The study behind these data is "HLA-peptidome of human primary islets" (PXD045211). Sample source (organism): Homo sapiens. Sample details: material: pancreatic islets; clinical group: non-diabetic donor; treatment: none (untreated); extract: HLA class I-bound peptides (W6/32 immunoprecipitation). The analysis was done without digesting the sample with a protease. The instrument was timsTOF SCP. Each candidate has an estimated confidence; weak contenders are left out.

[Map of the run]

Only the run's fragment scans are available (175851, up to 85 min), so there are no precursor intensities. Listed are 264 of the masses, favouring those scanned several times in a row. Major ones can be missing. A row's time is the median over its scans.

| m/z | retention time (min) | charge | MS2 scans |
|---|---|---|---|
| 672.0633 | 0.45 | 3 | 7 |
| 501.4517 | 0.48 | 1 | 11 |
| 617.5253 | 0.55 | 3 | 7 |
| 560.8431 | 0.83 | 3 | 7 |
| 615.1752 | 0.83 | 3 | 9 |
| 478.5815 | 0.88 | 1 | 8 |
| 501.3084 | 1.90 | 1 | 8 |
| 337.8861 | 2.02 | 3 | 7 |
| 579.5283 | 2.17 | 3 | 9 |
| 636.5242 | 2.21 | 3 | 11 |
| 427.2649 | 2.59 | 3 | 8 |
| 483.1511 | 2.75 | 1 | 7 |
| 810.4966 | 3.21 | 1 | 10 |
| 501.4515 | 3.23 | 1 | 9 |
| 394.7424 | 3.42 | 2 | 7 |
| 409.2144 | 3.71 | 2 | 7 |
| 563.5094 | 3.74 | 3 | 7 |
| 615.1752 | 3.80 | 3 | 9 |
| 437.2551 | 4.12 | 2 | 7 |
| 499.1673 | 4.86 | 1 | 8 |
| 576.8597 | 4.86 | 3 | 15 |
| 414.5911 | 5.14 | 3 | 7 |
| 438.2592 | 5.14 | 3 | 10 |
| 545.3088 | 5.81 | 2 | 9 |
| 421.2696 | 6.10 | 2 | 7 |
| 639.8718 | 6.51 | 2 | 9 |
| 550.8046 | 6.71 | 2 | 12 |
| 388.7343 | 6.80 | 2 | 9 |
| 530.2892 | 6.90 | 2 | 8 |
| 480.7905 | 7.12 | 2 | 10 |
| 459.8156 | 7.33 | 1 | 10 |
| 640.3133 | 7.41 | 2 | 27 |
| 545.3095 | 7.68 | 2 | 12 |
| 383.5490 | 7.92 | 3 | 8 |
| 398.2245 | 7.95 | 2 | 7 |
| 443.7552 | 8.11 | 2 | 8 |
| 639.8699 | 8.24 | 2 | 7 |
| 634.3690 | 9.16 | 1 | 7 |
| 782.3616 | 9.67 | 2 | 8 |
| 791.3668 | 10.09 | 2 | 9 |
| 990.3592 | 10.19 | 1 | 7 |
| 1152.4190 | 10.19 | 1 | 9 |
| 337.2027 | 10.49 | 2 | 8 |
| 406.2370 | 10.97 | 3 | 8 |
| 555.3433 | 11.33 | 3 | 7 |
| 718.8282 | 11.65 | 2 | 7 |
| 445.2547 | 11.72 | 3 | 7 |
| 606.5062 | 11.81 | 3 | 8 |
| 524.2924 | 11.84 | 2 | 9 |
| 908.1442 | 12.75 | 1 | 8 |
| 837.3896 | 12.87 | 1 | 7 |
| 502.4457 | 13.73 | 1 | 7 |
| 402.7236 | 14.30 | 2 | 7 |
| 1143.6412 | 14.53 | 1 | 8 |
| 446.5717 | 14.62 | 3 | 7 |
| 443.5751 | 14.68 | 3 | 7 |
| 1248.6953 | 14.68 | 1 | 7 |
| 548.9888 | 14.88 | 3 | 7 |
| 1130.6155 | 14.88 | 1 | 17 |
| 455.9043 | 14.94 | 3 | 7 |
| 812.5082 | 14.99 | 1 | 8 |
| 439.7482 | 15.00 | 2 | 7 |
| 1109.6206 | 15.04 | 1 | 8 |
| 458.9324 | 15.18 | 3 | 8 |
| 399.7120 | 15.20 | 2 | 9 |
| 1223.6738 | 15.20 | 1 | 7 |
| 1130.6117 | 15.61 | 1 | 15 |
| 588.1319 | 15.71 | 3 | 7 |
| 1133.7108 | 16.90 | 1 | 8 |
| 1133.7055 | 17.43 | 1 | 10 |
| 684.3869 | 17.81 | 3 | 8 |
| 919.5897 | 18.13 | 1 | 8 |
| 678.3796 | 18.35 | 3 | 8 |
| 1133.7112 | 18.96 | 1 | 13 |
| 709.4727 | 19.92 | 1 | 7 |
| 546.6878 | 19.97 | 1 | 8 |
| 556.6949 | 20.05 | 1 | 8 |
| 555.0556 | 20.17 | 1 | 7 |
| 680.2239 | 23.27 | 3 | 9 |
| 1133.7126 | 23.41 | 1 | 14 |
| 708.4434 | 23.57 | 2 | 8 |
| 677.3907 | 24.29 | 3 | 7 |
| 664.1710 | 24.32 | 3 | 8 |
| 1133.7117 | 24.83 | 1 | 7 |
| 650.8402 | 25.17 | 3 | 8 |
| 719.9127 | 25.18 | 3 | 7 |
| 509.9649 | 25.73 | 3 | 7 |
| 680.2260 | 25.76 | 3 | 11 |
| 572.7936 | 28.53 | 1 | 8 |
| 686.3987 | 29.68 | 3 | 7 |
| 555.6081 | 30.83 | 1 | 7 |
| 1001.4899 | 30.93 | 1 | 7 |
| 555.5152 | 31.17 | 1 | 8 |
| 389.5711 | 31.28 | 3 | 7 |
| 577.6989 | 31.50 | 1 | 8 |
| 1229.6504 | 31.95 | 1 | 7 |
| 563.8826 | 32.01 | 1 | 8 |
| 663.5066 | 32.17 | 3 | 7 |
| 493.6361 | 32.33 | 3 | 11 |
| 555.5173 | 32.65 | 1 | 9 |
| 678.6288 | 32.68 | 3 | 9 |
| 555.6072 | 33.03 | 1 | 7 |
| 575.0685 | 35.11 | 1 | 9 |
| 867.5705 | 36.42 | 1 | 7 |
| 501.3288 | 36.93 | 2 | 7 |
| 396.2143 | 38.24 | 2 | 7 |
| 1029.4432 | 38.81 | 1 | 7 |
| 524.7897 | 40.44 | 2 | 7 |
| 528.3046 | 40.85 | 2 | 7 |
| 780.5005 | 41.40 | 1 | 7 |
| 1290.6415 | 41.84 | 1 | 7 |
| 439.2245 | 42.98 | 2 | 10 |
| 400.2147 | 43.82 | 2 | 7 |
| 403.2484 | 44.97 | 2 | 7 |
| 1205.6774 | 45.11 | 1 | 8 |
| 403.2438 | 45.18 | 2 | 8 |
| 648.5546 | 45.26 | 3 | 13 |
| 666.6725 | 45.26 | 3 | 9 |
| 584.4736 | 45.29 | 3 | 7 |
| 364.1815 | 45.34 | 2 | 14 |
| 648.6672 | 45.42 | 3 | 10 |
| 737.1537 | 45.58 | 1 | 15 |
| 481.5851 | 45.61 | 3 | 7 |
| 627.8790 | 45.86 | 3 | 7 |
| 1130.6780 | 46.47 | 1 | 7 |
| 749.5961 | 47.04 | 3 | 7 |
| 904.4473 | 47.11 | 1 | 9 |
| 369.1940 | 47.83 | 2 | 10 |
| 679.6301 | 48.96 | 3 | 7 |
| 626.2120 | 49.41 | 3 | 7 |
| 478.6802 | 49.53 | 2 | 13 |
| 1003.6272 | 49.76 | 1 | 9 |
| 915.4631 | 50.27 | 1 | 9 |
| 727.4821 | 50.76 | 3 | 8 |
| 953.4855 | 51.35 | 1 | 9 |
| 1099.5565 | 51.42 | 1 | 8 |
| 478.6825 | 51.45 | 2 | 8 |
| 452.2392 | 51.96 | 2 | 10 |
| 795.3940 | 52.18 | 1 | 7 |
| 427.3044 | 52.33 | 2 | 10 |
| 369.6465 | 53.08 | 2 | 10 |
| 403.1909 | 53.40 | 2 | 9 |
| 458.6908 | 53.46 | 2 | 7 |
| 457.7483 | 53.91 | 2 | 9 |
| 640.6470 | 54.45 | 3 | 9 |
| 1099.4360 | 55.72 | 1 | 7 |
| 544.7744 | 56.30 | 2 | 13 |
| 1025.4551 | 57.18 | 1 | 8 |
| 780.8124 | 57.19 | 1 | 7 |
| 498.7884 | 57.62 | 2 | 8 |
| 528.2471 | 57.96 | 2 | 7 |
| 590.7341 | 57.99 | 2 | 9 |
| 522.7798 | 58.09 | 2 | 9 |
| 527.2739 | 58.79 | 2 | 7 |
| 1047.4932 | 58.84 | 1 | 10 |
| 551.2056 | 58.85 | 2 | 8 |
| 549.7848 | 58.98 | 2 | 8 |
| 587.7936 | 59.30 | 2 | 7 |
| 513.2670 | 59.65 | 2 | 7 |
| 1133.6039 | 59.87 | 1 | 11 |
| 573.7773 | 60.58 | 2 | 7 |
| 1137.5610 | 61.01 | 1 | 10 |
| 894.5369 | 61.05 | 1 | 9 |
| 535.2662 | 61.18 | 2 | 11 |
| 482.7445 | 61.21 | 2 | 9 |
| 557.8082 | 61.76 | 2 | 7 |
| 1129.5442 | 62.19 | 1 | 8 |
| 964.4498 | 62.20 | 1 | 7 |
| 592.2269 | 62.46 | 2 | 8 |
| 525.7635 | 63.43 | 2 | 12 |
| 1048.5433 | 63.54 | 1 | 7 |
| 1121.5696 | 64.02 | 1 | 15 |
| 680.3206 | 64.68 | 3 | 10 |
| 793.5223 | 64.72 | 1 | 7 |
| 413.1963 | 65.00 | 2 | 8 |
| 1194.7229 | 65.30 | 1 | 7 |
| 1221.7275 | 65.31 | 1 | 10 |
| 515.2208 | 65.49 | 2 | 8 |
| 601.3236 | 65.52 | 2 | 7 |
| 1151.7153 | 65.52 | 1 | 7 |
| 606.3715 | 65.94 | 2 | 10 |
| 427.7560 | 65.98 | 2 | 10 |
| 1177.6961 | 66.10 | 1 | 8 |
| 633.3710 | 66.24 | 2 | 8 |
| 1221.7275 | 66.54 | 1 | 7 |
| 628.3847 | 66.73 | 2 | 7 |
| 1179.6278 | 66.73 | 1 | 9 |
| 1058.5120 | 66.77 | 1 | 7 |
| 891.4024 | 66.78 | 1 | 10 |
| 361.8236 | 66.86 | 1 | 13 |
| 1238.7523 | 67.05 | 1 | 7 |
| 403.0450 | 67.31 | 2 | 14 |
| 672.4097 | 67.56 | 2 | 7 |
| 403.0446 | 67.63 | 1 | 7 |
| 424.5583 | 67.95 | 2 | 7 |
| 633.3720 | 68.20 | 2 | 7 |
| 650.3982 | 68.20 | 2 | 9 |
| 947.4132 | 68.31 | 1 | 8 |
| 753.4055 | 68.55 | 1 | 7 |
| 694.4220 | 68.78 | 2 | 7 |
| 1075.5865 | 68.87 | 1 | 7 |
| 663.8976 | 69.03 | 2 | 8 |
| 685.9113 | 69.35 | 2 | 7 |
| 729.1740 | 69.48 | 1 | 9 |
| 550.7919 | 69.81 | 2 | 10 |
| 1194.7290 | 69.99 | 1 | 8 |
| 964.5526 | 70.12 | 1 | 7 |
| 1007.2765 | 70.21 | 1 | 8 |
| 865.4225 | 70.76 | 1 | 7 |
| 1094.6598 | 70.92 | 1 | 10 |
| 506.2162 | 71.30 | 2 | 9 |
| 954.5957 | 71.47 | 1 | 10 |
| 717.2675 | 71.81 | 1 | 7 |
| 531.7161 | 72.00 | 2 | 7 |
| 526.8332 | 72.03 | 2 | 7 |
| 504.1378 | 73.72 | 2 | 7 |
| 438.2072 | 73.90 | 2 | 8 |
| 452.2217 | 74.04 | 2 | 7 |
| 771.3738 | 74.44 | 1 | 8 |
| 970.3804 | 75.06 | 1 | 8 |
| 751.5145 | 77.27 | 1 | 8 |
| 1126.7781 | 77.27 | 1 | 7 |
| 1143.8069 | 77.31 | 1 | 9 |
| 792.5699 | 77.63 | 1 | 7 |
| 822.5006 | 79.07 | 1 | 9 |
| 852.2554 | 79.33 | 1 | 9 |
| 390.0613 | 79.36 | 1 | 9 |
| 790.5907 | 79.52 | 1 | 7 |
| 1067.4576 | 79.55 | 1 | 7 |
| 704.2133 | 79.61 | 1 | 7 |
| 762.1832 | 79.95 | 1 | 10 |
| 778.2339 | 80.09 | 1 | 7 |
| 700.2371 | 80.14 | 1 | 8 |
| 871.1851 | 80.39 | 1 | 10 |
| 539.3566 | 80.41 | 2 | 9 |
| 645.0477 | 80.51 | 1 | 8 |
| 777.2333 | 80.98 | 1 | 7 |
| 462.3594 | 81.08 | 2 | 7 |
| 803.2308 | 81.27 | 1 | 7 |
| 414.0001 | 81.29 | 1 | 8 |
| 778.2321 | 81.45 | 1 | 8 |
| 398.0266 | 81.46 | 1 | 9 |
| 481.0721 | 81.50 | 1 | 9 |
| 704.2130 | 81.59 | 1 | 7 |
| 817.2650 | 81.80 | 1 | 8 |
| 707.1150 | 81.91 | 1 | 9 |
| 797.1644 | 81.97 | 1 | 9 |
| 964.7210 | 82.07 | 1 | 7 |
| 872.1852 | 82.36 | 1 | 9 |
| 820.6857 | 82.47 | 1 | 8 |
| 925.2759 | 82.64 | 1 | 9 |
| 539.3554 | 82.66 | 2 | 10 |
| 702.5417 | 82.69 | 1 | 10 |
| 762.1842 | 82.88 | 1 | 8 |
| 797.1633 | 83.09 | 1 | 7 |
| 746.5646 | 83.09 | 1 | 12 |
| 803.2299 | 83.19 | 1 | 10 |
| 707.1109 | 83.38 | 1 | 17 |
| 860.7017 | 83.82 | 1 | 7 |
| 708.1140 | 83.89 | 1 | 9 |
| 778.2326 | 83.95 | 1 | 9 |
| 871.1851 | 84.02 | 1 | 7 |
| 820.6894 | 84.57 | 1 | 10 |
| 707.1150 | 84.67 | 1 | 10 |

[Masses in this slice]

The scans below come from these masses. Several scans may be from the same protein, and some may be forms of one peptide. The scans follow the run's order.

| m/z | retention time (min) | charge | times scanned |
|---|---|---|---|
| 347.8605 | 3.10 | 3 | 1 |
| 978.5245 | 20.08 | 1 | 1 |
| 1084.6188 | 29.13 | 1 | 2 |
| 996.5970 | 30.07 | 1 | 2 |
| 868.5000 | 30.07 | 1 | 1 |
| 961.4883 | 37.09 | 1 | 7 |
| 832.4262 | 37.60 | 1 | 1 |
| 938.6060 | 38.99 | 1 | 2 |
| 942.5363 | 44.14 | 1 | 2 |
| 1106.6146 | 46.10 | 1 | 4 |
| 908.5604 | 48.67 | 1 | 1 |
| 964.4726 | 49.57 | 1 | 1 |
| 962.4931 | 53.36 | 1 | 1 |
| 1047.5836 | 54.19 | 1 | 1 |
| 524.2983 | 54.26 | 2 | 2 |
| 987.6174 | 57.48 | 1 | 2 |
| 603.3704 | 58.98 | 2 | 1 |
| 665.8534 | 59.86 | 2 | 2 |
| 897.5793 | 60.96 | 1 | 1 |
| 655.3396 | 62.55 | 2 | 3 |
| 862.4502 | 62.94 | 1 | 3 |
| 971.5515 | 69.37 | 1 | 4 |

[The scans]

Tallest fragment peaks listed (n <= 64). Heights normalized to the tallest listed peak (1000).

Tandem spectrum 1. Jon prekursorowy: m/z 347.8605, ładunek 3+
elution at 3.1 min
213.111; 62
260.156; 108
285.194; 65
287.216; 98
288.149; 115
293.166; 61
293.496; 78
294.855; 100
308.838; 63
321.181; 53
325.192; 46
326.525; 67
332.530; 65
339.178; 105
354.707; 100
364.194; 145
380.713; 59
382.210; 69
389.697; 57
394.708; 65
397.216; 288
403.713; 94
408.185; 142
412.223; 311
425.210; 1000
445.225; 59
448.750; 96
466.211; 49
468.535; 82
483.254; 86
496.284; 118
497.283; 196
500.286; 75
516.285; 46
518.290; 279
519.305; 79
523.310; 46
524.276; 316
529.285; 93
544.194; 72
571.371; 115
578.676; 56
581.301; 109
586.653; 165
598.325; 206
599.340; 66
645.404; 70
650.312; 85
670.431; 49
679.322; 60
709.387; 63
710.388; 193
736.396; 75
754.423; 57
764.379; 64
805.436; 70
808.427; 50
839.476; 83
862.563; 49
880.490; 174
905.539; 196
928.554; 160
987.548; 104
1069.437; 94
Explained peaks: 425.210 = b3; 524.276 = b4; 412.223 = b7^2+; 397.216 = a3; 518.290 = y5; 408.185 = b3-17; 496.284 = a4; 288.149 = b2; 581.301 = b5; 260.156 = a2; 403.713 = b7-17^2+; 500.286 = y5-18; 805.436 = b7-18; 285.194 = VGK internal; 709.387 = b6; 213.111 = b3^2+; 754.423 = y7
First choice: RMHVGKNTV (99%)

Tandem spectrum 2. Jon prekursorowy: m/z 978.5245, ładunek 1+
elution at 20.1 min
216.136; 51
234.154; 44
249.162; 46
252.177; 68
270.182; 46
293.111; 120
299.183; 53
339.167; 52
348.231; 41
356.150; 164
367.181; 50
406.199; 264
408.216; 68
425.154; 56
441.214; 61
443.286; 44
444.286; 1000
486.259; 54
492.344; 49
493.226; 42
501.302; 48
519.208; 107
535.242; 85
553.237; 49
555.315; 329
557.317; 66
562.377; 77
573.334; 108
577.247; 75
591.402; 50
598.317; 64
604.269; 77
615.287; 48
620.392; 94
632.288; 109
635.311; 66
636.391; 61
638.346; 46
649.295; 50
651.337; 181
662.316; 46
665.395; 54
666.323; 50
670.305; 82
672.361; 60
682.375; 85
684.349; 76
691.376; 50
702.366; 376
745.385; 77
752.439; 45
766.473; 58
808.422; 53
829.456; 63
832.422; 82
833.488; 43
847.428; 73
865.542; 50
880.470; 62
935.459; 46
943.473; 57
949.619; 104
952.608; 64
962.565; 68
Explained peaks: 444.286 = y4; 702.366 = y6; 555.315 = y5-18; 406.199 = b3; 356.150 = EEP internal; 293.111 = YE internal; 632.288 = b5; 573.334 = y5; 519.208 = YEEP internal; 535.242 = b4; 832.422 = b7; 745.385 = b6; 684.349 = y6-18; 847.428 = y7-18; 216.136 = y2-18; 249.162 = a2; 234.154 = y2
First choice: LYEEPLSK (99%)

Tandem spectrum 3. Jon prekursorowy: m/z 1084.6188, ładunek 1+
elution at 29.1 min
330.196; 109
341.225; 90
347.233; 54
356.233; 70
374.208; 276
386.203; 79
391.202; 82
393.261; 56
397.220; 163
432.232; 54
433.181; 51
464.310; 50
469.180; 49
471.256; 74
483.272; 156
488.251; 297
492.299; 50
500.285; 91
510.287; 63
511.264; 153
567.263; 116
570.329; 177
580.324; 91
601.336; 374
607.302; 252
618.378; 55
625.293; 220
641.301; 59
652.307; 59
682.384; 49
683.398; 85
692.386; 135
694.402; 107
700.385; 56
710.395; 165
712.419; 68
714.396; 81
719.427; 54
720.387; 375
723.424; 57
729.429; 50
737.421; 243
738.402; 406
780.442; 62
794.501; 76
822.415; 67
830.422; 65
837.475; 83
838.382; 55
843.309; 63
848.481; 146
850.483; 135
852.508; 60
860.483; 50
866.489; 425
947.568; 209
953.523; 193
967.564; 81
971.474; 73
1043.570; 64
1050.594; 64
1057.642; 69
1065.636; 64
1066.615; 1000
Explained peaks: 1066.615 = prec-18; 866.489 = b7; 738.402 = b6; 720.387 = b6-18; 601.336 = PIYNI internal; 488.251 = PIYN internal; 374.208 = PIY internal; 607.302 = b5-18; 737.421 = y6; 625.293 = b5; 947.568 = y8; 953.523 = b8; 710.395 = a6; 483.272 = a4; 511.264 = b4; 848.481 = b7-18; 850.483 = y7; 391.202 = IYN internal; 356.233 = NIK internal; 719.427 = y6-18; 347.233 = y3; 729.429 = PIYNIK internal
First choice: HPIYNIKSL (99%)

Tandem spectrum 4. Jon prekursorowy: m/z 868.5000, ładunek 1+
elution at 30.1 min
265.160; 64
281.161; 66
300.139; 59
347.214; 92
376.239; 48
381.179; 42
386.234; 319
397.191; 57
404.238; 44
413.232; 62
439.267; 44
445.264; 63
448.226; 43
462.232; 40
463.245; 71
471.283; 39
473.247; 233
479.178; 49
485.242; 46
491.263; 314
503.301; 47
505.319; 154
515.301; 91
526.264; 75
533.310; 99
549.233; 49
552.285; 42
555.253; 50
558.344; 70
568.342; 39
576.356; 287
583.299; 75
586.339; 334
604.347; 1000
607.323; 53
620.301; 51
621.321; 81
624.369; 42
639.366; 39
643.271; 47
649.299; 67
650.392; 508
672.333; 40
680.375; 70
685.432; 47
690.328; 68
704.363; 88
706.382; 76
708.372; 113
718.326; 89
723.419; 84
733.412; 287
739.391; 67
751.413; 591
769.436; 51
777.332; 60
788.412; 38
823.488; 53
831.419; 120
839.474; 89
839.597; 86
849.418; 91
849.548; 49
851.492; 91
Explained peaks: 604.347 = b6; 751.413 = b7; 650.392 = y6; 586.339 = b6-18; 386.234 = b4-18; 491.263 = b5; 576.356 = a6; 733.412 = b7-18; 473.247 = b5-18; 347.214 = b3; 851.492 = prec-17; 723.419 = a7; 265.160 = y2; 376.239 = a4; 404.238 = b4
First choice: AFKGSIFV (99%)

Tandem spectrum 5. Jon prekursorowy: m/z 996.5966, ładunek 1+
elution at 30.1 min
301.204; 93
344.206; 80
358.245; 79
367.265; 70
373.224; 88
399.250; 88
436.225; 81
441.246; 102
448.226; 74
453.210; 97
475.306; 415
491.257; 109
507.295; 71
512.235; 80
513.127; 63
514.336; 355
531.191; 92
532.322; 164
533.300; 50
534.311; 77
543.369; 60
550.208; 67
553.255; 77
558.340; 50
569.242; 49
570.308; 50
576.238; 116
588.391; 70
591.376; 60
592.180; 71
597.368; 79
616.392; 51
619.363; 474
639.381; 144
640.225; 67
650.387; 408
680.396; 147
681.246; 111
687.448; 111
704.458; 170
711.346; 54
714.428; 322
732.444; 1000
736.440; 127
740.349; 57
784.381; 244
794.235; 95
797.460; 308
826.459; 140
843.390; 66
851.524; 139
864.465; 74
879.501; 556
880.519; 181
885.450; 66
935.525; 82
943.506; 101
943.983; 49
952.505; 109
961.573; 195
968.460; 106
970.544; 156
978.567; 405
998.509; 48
Against scan 4, this peptide measures about 128.10 Da heavier. Recurring here: scan 4's y6. Shifted by that mass: that scan's b3 to 475.306 (b4 here), b4 to 532.322 (b5 here), b5 to 619.363 (b6 here), b6 to 732.444 (b7 here), b7 to 879.501 (b8 here).
Explained peaks: 732.444 = b7; 879.501 = b8; 619.363 = b6; 475.306 = b4; 650.387 = y6; 978.567 = prec-18; 714.428 = b7-18; 797.460 = y7; 880.519 = b8 isotope; 704.458 = a7; 532.322 = b5; 851.524 = a8
First choice: KAFKGSIFV (99%)

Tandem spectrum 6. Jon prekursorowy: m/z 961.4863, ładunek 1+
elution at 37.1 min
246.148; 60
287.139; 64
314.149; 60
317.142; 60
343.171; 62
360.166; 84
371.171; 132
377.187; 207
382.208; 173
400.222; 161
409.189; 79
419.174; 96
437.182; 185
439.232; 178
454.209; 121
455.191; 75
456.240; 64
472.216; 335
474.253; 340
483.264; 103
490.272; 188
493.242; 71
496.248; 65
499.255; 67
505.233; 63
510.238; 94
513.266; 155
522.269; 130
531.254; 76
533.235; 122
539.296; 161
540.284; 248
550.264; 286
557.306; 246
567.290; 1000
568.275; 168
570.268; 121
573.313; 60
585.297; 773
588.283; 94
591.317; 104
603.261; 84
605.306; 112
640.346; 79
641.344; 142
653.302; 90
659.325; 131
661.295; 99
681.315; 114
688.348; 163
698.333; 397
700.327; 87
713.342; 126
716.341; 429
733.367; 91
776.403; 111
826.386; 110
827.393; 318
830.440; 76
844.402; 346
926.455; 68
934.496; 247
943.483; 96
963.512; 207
Explained peaks: 567.290 = b6-18; 585.297 = b6; 716.341 = b7; 698.333 = b7-18; 844.402 = b8; 472.216 = b5; 557.306 = a6; 377.187 = y3; 490.272 = y4; 568.275 = b6-17; 688.348 = a7; 400.222 = GQTI internal; 371.171 = b4; 454.209 = b5-18; 776.403 = y7; 826.386 = b8-18; 591.317 = y5; 943.483 = prec-18; 455.191 = b5-17; 287.139 = GQT internal; 343.171 = a4; 573.313 = y5-18; 246.148 = y2; 314.149 = QGQ internal
First choice: GQGQTIMQV (99%)

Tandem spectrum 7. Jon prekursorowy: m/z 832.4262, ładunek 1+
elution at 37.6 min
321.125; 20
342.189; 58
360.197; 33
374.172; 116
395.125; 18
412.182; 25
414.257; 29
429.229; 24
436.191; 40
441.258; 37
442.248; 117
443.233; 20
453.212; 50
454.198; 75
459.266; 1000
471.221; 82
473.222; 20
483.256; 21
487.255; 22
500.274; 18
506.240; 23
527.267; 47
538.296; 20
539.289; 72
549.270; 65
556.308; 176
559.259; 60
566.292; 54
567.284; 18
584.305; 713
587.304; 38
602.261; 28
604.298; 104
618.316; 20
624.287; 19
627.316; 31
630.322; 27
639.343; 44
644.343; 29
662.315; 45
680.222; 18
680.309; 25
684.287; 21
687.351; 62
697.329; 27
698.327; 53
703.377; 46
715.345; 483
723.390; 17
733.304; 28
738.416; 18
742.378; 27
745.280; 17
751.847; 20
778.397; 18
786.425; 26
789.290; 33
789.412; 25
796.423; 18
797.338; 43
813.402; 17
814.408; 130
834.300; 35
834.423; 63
Explained peaks: 459.266 = y4; 584.305 = b6; 715.345 = b7; 556.308 = a6; 814.408 = prec-18; 374.172 = b4; 471.221 = b5; 454.198 = b5-17; 687.351 = a7; 342.189 = PIM internal; 566.292 = b6-18; 698.327 = b7-17; 453.212 = b5-18; 441.258 = y4-18; 627.316 = y6-17; 644.343 = y6; 697.329 = b7-18; 443.233 = a5; 567.284 = b6-17
First choice: STGQPIMV (99%)

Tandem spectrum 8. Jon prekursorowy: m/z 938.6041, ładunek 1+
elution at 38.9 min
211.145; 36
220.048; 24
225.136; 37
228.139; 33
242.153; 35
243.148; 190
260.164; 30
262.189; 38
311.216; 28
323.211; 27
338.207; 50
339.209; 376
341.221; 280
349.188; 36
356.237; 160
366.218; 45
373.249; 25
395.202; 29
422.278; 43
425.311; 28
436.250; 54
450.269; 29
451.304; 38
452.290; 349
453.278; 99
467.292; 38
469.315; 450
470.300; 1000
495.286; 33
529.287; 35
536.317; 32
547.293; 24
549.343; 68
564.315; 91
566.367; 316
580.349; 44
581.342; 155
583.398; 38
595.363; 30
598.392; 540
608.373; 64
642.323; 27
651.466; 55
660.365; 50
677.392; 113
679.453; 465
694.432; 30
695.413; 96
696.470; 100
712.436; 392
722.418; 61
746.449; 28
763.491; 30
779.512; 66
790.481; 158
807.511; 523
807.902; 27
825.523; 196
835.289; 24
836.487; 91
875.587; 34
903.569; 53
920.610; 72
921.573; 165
Explained peaks: 470.300 = y4; 598.392 = y5; 807.511 = b7; 679.453 = b6; 469.315 = b4; 712.436 = y6; 339.209 = PLQ internal; 452.290 = b4-17; 566.367 = b5; 341.221 = b3; 825.523 = y7; 243.148 = NK internal; 921.573 = prec-17; 356.237 = LNK internal; 790.481 = b7-17; 453.278 = y4-17; 695.413 = y6-17; 920.610 = prec-18; 549.343 = b5-17; 779.512 = a7; 651.466 = a6; 451.304 = b4-18; 211.145 = PL internal; 242.153 = y2-18; 228.139 = LN internal; 260.164 = y2; 373.249 = y3
First choice: ILNKPLQL (99%)

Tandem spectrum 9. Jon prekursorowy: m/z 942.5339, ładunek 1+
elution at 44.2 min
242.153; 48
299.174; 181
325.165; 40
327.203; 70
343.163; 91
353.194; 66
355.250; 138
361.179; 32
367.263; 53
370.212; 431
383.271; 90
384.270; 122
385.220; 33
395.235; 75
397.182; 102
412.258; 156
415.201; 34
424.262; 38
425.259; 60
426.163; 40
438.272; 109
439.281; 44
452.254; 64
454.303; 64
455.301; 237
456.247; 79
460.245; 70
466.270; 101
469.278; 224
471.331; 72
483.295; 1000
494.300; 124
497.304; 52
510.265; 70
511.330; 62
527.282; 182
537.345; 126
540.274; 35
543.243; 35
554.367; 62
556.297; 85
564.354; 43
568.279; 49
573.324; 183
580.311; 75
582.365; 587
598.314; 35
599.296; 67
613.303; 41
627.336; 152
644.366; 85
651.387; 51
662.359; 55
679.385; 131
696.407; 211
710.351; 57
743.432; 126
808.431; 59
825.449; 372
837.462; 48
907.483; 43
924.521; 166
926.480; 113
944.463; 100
Explained peaks: 483.295 = b5; 582.365 = b6; 370.212 = b4; 825.449 = b8; 455.301 = a5; 696.407 = b7; 573.324 = y5; 299.174 = b3; 924.521 = prec-18; 412.258 = QVAL internal; 627.336 = y6-17; 679.385 = b7-17; 743.432 = y7; 466.270 = b5-17; 343.163 = y3-18; 383.271 = VALV internal; 556.297 = y5-17; 644.366 = y6; 456.247 = LVNE internal; 460.245 = y4; 327.203 = LVN internal; 554.367 = a6; 808.431 = b8-17; 564.354 = b6-18; 361.179 = y3
First choice: AQVALVNEV (98%)

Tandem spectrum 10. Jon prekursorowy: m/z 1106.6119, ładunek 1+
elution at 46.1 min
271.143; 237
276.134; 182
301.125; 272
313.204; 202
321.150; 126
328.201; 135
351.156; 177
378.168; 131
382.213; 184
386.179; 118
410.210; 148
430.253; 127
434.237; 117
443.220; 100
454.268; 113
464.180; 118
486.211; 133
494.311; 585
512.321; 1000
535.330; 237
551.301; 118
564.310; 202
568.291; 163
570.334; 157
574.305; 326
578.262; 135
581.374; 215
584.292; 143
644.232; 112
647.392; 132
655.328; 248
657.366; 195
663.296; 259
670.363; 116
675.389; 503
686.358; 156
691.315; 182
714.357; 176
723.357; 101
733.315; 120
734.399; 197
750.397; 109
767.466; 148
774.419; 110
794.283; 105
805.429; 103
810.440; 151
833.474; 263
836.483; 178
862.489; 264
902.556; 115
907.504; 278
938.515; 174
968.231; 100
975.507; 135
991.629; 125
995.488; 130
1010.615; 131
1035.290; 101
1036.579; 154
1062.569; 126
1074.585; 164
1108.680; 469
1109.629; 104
Explained peaks: 512.321 = b5; 494.311 = b5-18; 675.389 = b6; 907.504 = y7; 271.143 = b3; 657.366 = b6-18; 382.213 = b4-17; 836.483 = y6; 975.507 = b8; 328.201 = QAK internal; 578.262 = y4-17; 647.392 = a6
First choice: AQAKIYWNL (99%)

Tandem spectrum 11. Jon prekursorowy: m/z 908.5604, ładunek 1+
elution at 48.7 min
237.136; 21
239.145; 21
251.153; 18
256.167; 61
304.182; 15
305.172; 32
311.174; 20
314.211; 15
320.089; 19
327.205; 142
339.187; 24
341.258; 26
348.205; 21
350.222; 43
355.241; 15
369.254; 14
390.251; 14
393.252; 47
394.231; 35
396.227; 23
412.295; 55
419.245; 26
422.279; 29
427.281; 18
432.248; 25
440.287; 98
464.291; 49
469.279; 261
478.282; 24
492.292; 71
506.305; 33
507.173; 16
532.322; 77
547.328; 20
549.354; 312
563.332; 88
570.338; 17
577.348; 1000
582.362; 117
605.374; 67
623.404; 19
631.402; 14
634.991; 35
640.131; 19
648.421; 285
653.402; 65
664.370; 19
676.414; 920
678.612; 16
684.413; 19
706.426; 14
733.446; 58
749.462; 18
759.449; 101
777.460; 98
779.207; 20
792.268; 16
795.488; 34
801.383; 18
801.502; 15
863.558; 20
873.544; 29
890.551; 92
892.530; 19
Explained peaks: 577.348 = b6; 676.414 = b7; 549.354 = a6; 648.421 = a7; 469.279 = y4; 327.205 = b4; 582.362 = y5; 759.449 = b8-18; 777.460 = b8; 440.287 = b5; 890.551 = prec-18; 653.402 = y6; 256.167 = b3; 412.295 = a5; 350.222 = LHV internal; 422.279 = b5-18; 237.136 = HV internal; 749.462 = a8; 251.153 = LH internal; 314.211 = y3-18; 706.426 = y7-18; 369.254 = LAAL internal
First choice: ALAALHVTL (99%)

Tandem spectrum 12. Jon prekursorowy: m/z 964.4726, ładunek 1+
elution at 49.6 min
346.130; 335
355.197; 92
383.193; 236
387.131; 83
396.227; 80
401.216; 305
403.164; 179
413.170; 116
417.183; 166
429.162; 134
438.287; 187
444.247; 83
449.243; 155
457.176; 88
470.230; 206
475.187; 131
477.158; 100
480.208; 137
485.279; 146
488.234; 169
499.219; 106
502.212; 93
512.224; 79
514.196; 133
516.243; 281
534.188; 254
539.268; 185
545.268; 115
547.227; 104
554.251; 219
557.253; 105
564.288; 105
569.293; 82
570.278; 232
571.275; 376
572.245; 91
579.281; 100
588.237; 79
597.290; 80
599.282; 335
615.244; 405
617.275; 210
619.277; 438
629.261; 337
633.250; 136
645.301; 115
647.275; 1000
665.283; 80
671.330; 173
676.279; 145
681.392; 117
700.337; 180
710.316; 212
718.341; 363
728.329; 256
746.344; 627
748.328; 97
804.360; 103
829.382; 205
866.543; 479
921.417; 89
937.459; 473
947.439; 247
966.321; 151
Explained peaks: 647.275 = b6; 746.344 = b7; 619.277 = a6; 629.261 = b6-18; 346.130 = TED internal; 401.216 = b4; 516.243 = b5; 728.329 = b7-18; 947.439 = prec-17; 383.193 = b4-18; 829.382 = b8-18; 449.243 = y4; 475.187 = EDMV internal; 564.288 = y5
First choice: GLTEDMVTV (99%)

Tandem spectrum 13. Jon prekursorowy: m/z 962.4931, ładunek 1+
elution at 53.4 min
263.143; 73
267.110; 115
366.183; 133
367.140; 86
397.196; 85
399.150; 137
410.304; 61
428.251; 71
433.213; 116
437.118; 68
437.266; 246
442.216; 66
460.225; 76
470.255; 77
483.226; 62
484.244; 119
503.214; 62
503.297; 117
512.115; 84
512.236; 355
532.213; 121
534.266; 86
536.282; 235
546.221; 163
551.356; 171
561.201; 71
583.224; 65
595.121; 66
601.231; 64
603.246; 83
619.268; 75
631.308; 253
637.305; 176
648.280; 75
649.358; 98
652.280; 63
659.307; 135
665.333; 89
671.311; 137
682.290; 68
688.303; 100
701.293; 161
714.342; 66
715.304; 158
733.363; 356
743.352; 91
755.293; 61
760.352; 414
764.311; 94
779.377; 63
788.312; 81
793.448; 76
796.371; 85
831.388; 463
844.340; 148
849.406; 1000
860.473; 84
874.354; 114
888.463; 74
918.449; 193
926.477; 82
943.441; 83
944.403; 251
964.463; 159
Explained peaks: 849.406 = y8; 831.388 = b8; 760.352 = b7; 512.236 = b5; 631.308 = a6; 546.221 = PDGEF internal; 399.150 = PDGE internal; 659.307 = b6; 484.244 = a5
First choice: IPDGEFTAL (95%)

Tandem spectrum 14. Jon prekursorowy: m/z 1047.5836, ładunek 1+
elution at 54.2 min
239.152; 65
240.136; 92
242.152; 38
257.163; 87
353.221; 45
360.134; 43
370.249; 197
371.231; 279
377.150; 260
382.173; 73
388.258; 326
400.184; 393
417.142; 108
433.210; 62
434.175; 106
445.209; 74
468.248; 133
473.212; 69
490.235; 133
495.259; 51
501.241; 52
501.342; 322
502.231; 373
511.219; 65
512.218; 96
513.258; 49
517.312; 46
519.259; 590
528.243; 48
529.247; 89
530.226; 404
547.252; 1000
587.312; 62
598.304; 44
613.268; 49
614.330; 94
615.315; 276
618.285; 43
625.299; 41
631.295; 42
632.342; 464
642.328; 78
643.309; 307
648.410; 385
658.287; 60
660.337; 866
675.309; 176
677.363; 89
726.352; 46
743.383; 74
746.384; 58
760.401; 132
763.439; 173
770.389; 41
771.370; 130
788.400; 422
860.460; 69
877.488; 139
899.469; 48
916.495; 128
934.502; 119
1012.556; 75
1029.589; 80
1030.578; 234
Explained peaks: 547.252 = b5; 660.337 = b6; 519.259 = a5; 632.342 = a6; 788.400 = b7; 530.226 = b5-17; 400.184 = b4; 648.410 = y5; 388.258 = y3; 501.342 = y4; 643.309 = b6-17; 377.150 = NDF internal; 370.249 = y3-18; 763.439 = y6; 877.488 = y7; 490.235 = LNDF internal; 760.401 = a7; 771.370 = b7-17; 916.495 = b8; 529.247 = b5-18; 257.163 = a3; 1029.589 = prec-18; 642.328 = b6-18; 382.173 = b4-18; 860.460 = y7-17; 899.469 = b8-17; 517.312 = FIQK internal; 770.389 = b7-18; 242.152 = IQ internal
First choice: GLNDFIQKI (99%)

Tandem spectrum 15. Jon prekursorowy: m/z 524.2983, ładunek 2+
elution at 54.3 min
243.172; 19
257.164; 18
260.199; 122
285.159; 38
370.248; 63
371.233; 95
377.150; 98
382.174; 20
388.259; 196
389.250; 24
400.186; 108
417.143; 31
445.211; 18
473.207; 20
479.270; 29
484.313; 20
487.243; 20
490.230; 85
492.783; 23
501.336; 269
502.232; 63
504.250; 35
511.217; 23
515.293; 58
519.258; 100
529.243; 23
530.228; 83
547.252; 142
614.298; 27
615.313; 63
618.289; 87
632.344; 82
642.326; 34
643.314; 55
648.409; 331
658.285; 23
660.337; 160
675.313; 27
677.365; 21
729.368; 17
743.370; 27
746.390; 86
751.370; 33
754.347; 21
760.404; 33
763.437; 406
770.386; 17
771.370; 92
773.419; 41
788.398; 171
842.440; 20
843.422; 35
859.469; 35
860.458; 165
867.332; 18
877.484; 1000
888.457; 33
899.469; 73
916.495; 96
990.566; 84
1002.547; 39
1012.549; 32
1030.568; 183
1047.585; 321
Same neutral mass as scan 14, at another charge and at about the same time. The peaks in common include that scan's b6, b7, b8, y3, y4, y5, y6 and y7.
Explained peaks: 877.484 = y7; 763.437 = y6; 648.409 = y5; 1047.585 = prec; 501.336 = y4; 388.259 = y3; 788.398 = b7; 860.458 = y7-17; 660.337 = b6; 547.252 = b5; 260.199 = y2; 400.186 = b4; 519.258 = a5; 377.150 = NDF internal; 916.495 = b8; 371.233 = y3-17; 771.370 = b7-17; 490.230 = LNDF internal; 990.566 = y8; 530.228 = b5-17; 632.344 = a6; 899.469 = b8-17; 370.248 = y3-18; 515.293 = prec-18^2+; 643.314 = b6-17; 285.159 = b3; 859.469 = y7-18; 504.250 = DFIQ internal; 642.326 = b6-18; 760.404 = a7; 529.243 = b5-18; 484.313 = y4-17; 382.174 = b4-18; 243.172 = y2-17; 257.164 = a3; 770.386 = b7-18
First choice: GLNDFIQKI (99%)

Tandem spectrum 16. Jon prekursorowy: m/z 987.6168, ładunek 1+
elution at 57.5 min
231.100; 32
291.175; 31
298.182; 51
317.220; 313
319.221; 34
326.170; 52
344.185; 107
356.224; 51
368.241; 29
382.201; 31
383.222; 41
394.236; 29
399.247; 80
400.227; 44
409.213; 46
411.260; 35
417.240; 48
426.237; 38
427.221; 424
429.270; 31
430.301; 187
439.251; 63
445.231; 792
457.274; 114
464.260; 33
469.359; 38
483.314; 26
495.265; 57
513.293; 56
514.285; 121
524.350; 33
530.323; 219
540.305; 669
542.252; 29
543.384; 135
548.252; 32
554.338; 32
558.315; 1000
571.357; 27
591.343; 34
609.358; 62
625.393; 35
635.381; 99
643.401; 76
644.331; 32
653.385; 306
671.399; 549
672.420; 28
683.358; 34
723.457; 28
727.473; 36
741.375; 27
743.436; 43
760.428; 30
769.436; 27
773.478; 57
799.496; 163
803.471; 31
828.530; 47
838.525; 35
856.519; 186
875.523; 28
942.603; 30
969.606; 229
Explained peaks: 558.315 = b5; 445.231 = b4; 540.305 = b5-18; 671.399 = b6; 427.221 = b4-18; 317.220 = y3; 653.385 = b6-18; 969.606 = prec-18; 530.323 = a5; 430.301 = y4; 856.519 = b8; 799.496 = b7; 543.384 = y5; 457.274 = LTEI internal; 344.185 = LTE internal; 643.401 = a6; 773.478 = y7; 326.170 = LTE-18 internal; 356.224 = EIL internal; 417.240 = a4; 828.530 = a8; 231.100 = TE internal
First choice: TLTEILKGL (99%)

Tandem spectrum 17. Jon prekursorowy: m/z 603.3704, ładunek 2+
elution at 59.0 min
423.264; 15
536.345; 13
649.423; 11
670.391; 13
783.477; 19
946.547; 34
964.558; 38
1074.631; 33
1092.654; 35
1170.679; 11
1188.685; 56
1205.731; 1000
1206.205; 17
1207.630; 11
Explained peaks: 1205.731 = prec; 964.558 = y7; 946.547 = b7; 1074.631 = b8; 783.477 = b6; 423.264 = y3; 670.391 = b5; 536.345 = y4; 649.423 = y5
First choice: KLWELLYKL (90%)

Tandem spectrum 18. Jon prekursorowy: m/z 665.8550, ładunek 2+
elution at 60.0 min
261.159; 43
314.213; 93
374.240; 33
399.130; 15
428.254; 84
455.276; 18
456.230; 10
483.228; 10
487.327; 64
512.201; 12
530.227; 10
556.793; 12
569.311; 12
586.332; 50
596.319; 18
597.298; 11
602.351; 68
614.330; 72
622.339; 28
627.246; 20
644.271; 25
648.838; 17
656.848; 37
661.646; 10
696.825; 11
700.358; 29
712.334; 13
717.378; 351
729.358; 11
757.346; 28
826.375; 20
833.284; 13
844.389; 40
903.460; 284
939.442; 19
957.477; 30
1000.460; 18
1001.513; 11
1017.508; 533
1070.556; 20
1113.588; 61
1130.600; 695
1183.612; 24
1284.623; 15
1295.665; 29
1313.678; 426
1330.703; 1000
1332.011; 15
Explained peaks: 1330.703 = prec; 1130.600 = y9; 1017.508 = y8; 717.378 = y6; 903.460 = y7; 314.213 = b3; 428.254 = b4; 614.330 = b5; 602.351 = y5; 487.327 = y4; 1113.588 = y9-17; 586.332 = a5; 261.159 = y2; 844.389 = b7; 656.848 = prec-18^2+; 374.240 = y3; 957.477 = b8; 700.358 = y6-17; 622.339 = y10^2+; 826.375 = b7-18; 1070.556 = b9; 939.442 = b8-18; 596.319 = b5-18; 1000.460 = y8-17; 712.334 = b6-17; 556.793 = y9-18^2+; 729.358 = b6; 597.298 = b5-17; 530.227 = WDDL internal
First choice: SLINWDDLINK (99%)

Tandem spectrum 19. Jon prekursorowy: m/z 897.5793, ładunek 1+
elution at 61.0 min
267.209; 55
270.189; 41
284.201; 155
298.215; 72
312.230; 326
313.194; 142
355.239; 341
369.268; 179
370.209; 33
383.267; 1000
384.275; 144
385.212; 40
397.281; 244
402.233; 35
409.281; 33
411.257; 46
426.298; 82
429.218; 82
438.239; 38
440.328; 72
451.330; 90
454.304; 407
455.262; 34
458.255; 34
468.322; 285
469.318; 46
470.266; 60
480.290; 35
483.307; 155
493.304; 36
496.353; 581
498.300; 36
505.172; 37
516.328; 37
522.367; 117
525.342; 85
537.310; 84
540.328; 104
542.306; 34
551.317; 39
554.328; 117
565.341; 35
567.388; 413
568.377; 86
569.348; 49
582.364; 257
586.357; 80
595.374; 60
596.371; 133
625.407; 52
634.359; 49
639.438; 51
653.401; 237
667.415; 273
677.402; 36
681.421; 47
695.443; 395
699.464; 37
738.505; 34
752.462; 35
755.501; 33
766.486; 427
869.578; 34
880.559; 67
Explained peaks: 383.267 = b4; 496.353 = b5; 766.486 = b8; 567.388 = b6; 695.443 = b7; 312.230 = b3; 397.281 = VIAL internal; 284.201 = VIA internal; 384.275 = b4 isotope; 313.194 = y3-18; 586.357 = y6; 298.215 = IAL internal; 880.559 = prec-17; 385.212 = y4-17; 498.300 = y5-17; 402.233 = y4
First choice: VVIALAQAI (95%)

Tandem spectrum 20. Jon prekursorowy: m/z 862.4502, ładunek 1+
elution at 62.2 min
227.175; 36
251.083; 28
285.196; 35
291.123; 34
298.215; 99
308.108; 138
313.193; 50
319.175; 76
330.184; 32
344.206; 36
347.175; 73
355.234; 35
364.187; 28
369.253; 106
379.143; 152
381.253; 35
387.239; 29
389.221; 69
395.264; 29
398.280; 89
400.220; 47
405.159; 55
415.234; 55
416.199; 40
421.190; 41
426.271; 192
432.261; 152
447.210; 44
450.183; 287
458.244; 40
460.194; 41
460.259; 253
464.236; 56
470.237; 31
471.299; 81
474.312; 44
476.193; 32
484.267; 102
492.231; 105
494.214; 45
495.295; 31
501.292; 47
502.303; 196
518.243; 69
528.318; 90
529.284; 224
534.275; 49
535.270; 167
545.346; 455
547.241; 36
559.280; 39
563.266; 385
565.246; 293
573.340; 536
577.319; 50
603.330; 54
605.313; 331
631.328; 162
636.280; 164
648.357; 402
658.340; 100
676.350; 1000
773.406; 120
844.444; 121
Explained peaks: 676.350 = b7; 573.340 = b6; 545.346 = a6; 648.357 = a7; 565.246 = y6; 426.271 = b5; 636.280 = y7; 379.143 = AGFC internal; 308.108 = GFC internal; 844.444 = prec-18; 773.406 = b8; 369.253 = b4; 658.340 = b7-18; 298.215 = b3; 398.280 = a5; 347.175 = AAGF internal; 405.159 = GFCP internal; 313.193 = LAAG internal; 494.214 = y5; 227.175 = b2
First choice: LLAAGFCPA (99%)

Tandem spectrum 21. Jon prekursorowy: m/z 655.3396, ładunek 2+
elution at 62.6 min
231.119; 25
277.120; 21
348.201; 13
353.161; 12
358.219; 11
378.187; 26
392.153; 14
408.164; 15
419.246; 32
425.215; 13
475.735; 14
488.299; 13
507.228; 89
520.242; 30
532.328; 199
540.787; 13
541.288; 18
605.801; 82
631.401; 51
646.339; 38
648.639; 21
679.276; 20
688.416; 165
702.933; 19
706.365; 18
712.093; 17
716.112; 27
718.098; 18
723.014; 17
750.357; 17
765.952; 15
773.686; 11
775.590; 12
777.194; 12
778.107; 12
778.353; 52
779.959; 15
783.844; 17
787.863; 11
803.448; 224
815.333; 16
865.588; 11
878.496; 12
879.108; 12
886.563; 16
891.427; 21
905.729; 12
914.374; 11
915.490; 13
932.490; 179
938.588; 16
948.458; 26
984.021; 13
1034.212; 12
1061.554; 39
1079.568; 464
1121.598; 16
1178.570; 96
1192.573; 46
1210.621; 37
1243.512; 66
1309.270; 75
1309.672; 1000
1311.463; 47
Explained peaks: 1309.672 = prec; 1079.568 = y9; 803.448 = y7; 532.328 = y4; 932.490 = y8; 688.416 = y6; 1178.570 = b10; 507.228 = b4; 605.801 = y10^2+; 778.353 = b7; 631.401 = y5; 1192.573 = y10-18; 1061.554 = y9-18; 646.339 = prec-18^2+; 1210.621 = y10; 419.246 = y3; 378.187 = b3; 231.119 = b2; 277.120 = FE internal; 891.427 = b8; 679.276 = b6; 750.357 = a7; 408.164 = MFE internal; 392.153 = FED internal
First choice: VMFEDGVLMRL (99%)

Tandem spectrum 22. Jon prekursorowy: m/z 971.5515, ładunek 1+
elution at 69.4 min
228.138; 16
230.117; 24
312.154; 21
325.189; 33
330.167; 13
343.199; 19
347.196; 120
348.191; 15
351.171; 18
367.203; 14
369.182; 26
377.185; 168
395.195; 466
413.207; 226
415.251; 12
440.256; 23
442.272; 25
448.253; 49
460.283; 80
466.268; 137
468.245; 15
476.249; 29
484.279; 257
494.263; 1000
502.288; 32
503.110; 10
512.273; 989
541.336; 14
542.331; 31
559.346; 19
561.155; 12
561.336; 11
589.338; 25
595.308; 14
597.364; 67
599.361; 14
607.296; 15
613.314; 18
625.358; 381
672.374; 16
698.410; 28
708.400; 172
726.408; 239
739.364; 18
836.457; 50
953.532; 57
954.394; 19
Explained peaks: 494.263 = b5-18; 512.273 = b5; 395.195 = b4-18; 625.358 = b6; 484.279 = a5; 726.408 = b7; 413.207 = b4; 708.400 = b7-18; 347.196 = y3; 460.283 = y4; 597.364 = a6; 953.532 = prec-18; 836.457 = b8-18; 325.189 = ITQ-18 internal; 542.331 = y5-17; 698.410 = a7; 442.272 = y4-18; 230.117 = TQ internal; 312.154 = b3; 559.346 = y5; 343.199 = ITQ internal; 228.138 = y2-18; 541.336 = y5-18; 415.251 = TVIT internal
First choice: (pyro)-QLSTVITQV (90%); else SEPVVITIN (10%)
More than one sequence is compatible with the scan.

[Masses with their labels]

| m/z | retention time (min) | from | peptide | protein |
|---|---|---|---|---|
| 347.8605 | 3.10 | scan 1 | RMHVGKNTV | IFT70A (or a close relative) |
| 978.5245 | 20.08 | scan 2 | LYEEPLSK | ATR |
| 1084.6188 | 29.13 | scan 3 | HPIYNIKSL | KRR1 |
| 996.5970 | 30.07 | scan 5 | KAFKGSIFV | SSB |
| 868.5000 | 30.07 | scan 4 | AFKGSIFV | SSB |
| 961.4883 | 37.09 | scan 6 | GQGQTIMQV | NFYA |
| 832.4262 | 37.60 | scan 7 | STGQPIMV | NFYA |
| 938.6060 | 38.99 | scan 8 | ILNKPLQL | SGK1 |
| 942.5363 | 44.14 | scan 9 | AQVALVNEV | HUWE1 |
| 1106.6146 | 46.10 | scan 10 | AQAKIYWNL | IFT70A (or a close relative) |
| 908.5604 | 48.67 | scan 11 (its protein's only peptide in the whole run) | ALAALHVTL | SLC39A1 (rests on one peptide) |
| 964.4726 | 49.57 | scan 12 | GLTEDMVTV | HUWE1 |
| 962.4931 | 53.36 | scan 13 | IPDGEFTAL | IFT70A |
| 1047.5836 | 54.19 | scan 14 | GLNDFIQKI | SGK1 |
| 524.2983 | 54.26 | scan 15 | GLNDFIQKI | SGK1 |
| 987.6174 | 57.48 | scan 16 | TLTEILKGL | SERPINA3 |
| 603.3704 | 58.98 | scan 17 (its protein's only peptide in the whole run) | KLWELLYKL | PCNX1 (rests on one peptide) |
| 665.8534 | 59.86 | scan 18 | SLINWDDLINK | SGK1 |
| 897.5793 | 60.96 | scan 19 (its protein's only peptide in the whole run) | VVIALAQAI | RASSF7 (or a close relative) (rests on one peptide) |
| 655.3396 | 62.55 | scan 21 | VMFEDGVLMRL | ATR |
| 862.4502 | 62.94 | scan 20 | LLAAGFCPA | SERPINA3 |
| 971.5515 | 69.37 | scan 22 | (pyro)-QLSTVITQV | ATR |

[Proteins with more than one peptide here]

- Scans 1, 10 and 13: 3 peptides of Intraflagellar transport protein 70A (IFT70A, Q86WT1). These scans cover residues 9-17, 429-437 and 638-646 of its 665 residues. 2 of the peptides could also come from a close relative.
- Scans 2, 21 and 22: 3 peptides of Serine/threonine-protein kinase ATR (ATR, Q13535). These scans cover residues 290-297, 327-337 and 1748-1756 of its 2644 residues.
- Scans 4 and 5: 2 peptides of Lupus La protein (SSB, P05455). These scans cover residues 148-156 of its 408 residues.
- Scans 6 and 7: 2 peptides of Nuclear transcription factor Y subunit alpha (NFYA, P23511). These scans cover residues 72-79 and 85-93 of its 347 residues.
- Scans 8, 14, 15 and 18: 3 peptides of Serine/threonine-protein kinase Sgk1 (SGK1, O00141). These scans cover residues 34-42, 309-316 and 356-366 of its 431 residues.
- Scans 9 and 12: 2 peptides of E3 ubiquitin-protein ligase HUWE1 (HUWE1, Q7Z6Z7). These scans cover residues 1749-1757 and 2148-2156 of its 4374 residues.
- Scans 16 and 20: 2 peptides of Alpha-1-antichymotrypsin (SERPINA3, P01011). These scans cover residues 12-20 and 95-103 of its 423 residues.